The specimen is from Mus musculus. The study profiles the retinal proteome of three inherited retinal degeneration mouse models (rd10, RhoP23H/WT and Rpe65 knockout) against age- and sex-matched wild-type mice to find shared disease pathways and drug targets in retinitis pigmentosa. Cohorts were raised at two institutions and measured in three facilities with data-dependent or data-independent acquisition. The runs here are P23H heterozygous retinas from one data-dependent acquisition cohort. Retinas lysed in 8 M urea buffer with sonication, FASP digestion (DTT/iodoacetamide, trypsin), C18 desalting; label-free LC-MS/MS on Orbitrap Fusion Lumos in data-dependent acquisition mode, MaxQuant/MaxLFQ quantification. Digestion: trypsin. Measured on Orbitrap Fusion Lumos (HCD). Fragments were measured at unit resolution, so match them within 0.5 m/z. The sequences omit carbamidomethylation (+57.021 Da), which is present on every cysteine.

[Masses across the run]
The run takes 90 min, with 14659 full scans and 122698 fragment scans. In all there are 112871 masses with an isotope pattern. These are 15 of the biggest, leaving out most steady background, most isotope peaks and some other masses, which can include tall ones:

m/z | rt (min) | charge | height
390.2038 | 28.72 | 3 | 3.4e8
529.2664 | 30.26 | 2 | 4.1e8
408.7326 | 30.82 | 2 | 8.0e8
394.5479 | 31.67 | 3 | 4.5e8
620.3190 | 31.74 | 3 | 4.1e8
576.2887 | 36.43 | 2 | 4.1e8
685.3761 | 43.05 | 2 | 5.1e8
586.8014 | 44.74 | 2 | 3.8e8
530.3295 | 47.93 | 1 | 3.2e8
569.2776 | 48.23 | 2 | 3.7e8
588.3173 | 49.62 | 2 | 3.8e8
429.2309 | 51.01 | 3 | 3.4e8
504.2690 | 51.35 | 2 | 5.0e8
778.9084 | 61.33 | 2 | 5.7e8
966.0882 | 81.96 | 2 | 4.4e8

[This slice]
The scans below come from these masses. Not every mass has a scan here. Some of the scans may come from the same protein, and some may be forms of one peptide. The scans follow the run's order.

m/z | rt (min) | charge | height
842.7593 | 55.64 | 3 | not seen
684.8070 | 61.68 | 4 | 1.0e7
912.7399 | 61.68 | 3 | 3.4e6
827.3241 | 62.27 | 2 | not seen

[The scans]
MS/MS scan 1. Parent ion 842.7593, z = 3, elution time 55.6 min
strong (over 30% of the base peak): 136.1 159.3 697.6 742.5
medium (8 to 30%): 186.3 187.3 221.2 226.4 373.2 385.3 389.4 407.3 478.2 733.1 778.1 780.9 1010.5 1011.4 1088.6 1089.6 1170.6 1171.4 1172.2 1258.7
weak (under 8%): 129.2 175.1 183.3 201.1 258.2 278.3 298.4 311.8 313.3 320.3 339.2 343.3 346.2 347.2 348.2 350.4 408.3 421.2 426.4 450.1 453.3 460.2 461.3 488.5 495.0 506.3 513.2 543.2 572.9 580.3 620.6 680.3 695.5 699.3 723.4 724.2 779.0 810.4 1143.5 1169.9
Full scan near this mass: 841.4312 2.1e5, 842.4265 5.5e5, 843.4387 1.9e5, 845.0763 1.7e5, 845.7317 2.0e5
Potential peptides: {"SVYGVTDETQSQSPVHIPSQPIR selected as M+1": 0.85, "another sequence or form": 0.15}
Protein: Regulator of G-protein signaling 6 (Rgs6, Q9Z2H2)
Assigned peaks:
697.6,y6
159.3,a2
136.1,Imm-Y
187.3,b2
407.3,b4
1088.6,y20²⁺
1010.5,y18²⁺
389.4,b4-H2O
385.3,y3
175.1,y1
810.4,y7
350.4,b3
513.2,y4
506.3,b5

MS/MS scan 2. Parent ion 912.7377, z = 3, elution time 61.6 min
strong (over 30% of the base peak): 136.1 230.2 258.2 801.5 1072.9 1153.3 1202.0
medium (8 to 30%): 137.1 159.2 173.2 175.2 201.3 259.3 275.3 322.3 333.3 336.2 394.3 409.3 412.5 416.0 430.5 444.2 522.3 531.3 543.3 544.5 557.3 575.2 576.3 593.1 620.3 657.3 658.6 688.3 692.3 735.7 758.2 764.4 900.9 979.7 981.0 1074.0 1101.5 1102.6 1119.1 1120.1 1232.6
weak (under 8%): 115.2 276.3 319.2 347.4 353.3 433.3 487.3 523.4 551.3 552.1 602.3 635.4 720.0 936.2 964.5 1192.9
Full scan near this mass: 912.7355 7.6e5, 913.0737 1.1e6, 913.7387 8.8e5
Potential peptides: {"GDYPCWSAWSGSSGHHSNQLLSFR": 0.99}
Protein: Beta-crystallin A2 (Cryba2, Q9JJV1)
Assigned peaks:
136.1,Imm-Y
1072.9,y19²⁺
979.7,y18²⁺
159.2,Imm-W
175.2,y1
409.3,y3
692.3,y12²⁺
575.2,b5-H2O
173.2,b2
336.2,b3
522.3,y4
593.1,b5
735.7,y13²⁺
322.3,y2
1101.5,y9
964.5,y8
635.4,y5
936.2,y17²⁺
551.3,y9²⁺
433.3,b4

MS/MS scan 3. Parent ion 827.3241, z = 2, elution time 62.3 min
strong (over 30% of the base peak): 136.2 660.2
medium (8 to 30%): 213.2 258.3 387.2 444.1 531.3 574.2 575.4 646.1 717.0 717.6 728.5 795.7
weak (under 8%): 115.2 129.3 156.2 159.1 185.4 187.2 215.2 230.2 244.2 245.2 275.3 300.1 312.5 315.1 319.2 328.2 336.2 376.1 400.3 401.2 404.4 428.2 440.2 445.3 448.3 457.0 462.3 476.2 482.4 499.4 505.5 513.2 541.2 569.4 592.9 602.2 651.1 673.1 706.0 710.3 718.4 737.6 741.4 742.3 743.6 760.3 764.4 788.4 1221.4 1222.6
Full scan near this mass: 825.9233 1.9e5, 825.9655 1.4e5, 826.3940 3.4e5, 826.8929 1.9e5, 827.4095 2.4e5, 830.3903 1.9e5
Potential peptides: {"GDYPCWSAWSGSSGH": 0.99}
Protein: Beta-crystallin A2 (Cryba2, Q9JJV1)
Assigned peaks:
660.2,y12²⁺
136.2,Imm-Y
531.3,y6
444.1,y5
213.2,y2
575.4,b5-H2O
717.6,y7
387.2,y4
156.2,y1
159.1,Imm-W
300.1,y3
741.4,y13²⁺
336.2,b3
788.4,y8
718.4,y7+i
513.2,y6-H2O
445.3,y5+i
1221.4,y11

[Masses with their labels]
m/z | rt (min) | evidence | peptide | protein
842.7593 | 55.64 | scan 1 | SVYGVTDETQSQSPVHIPSQPIR selected as M+1 | Rgs6
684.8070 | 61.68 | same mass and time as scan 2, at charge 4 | GDYPCWSAWSGSSGHHSNQLLSFR | Cryba2
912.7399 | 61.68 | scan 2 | GDYPCWSAWSGSSGHHSNQLLSFR | Cryba2
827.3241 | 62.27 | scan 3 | GDYPCWSAWSGSSGH | Cryba2

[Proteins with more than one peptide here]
- Scans 2 and 3: 2 peptides of Beta-crystallin A2 (Cryba2, Q9JJV1). These scans cover residues 73-96 of its 197 residues.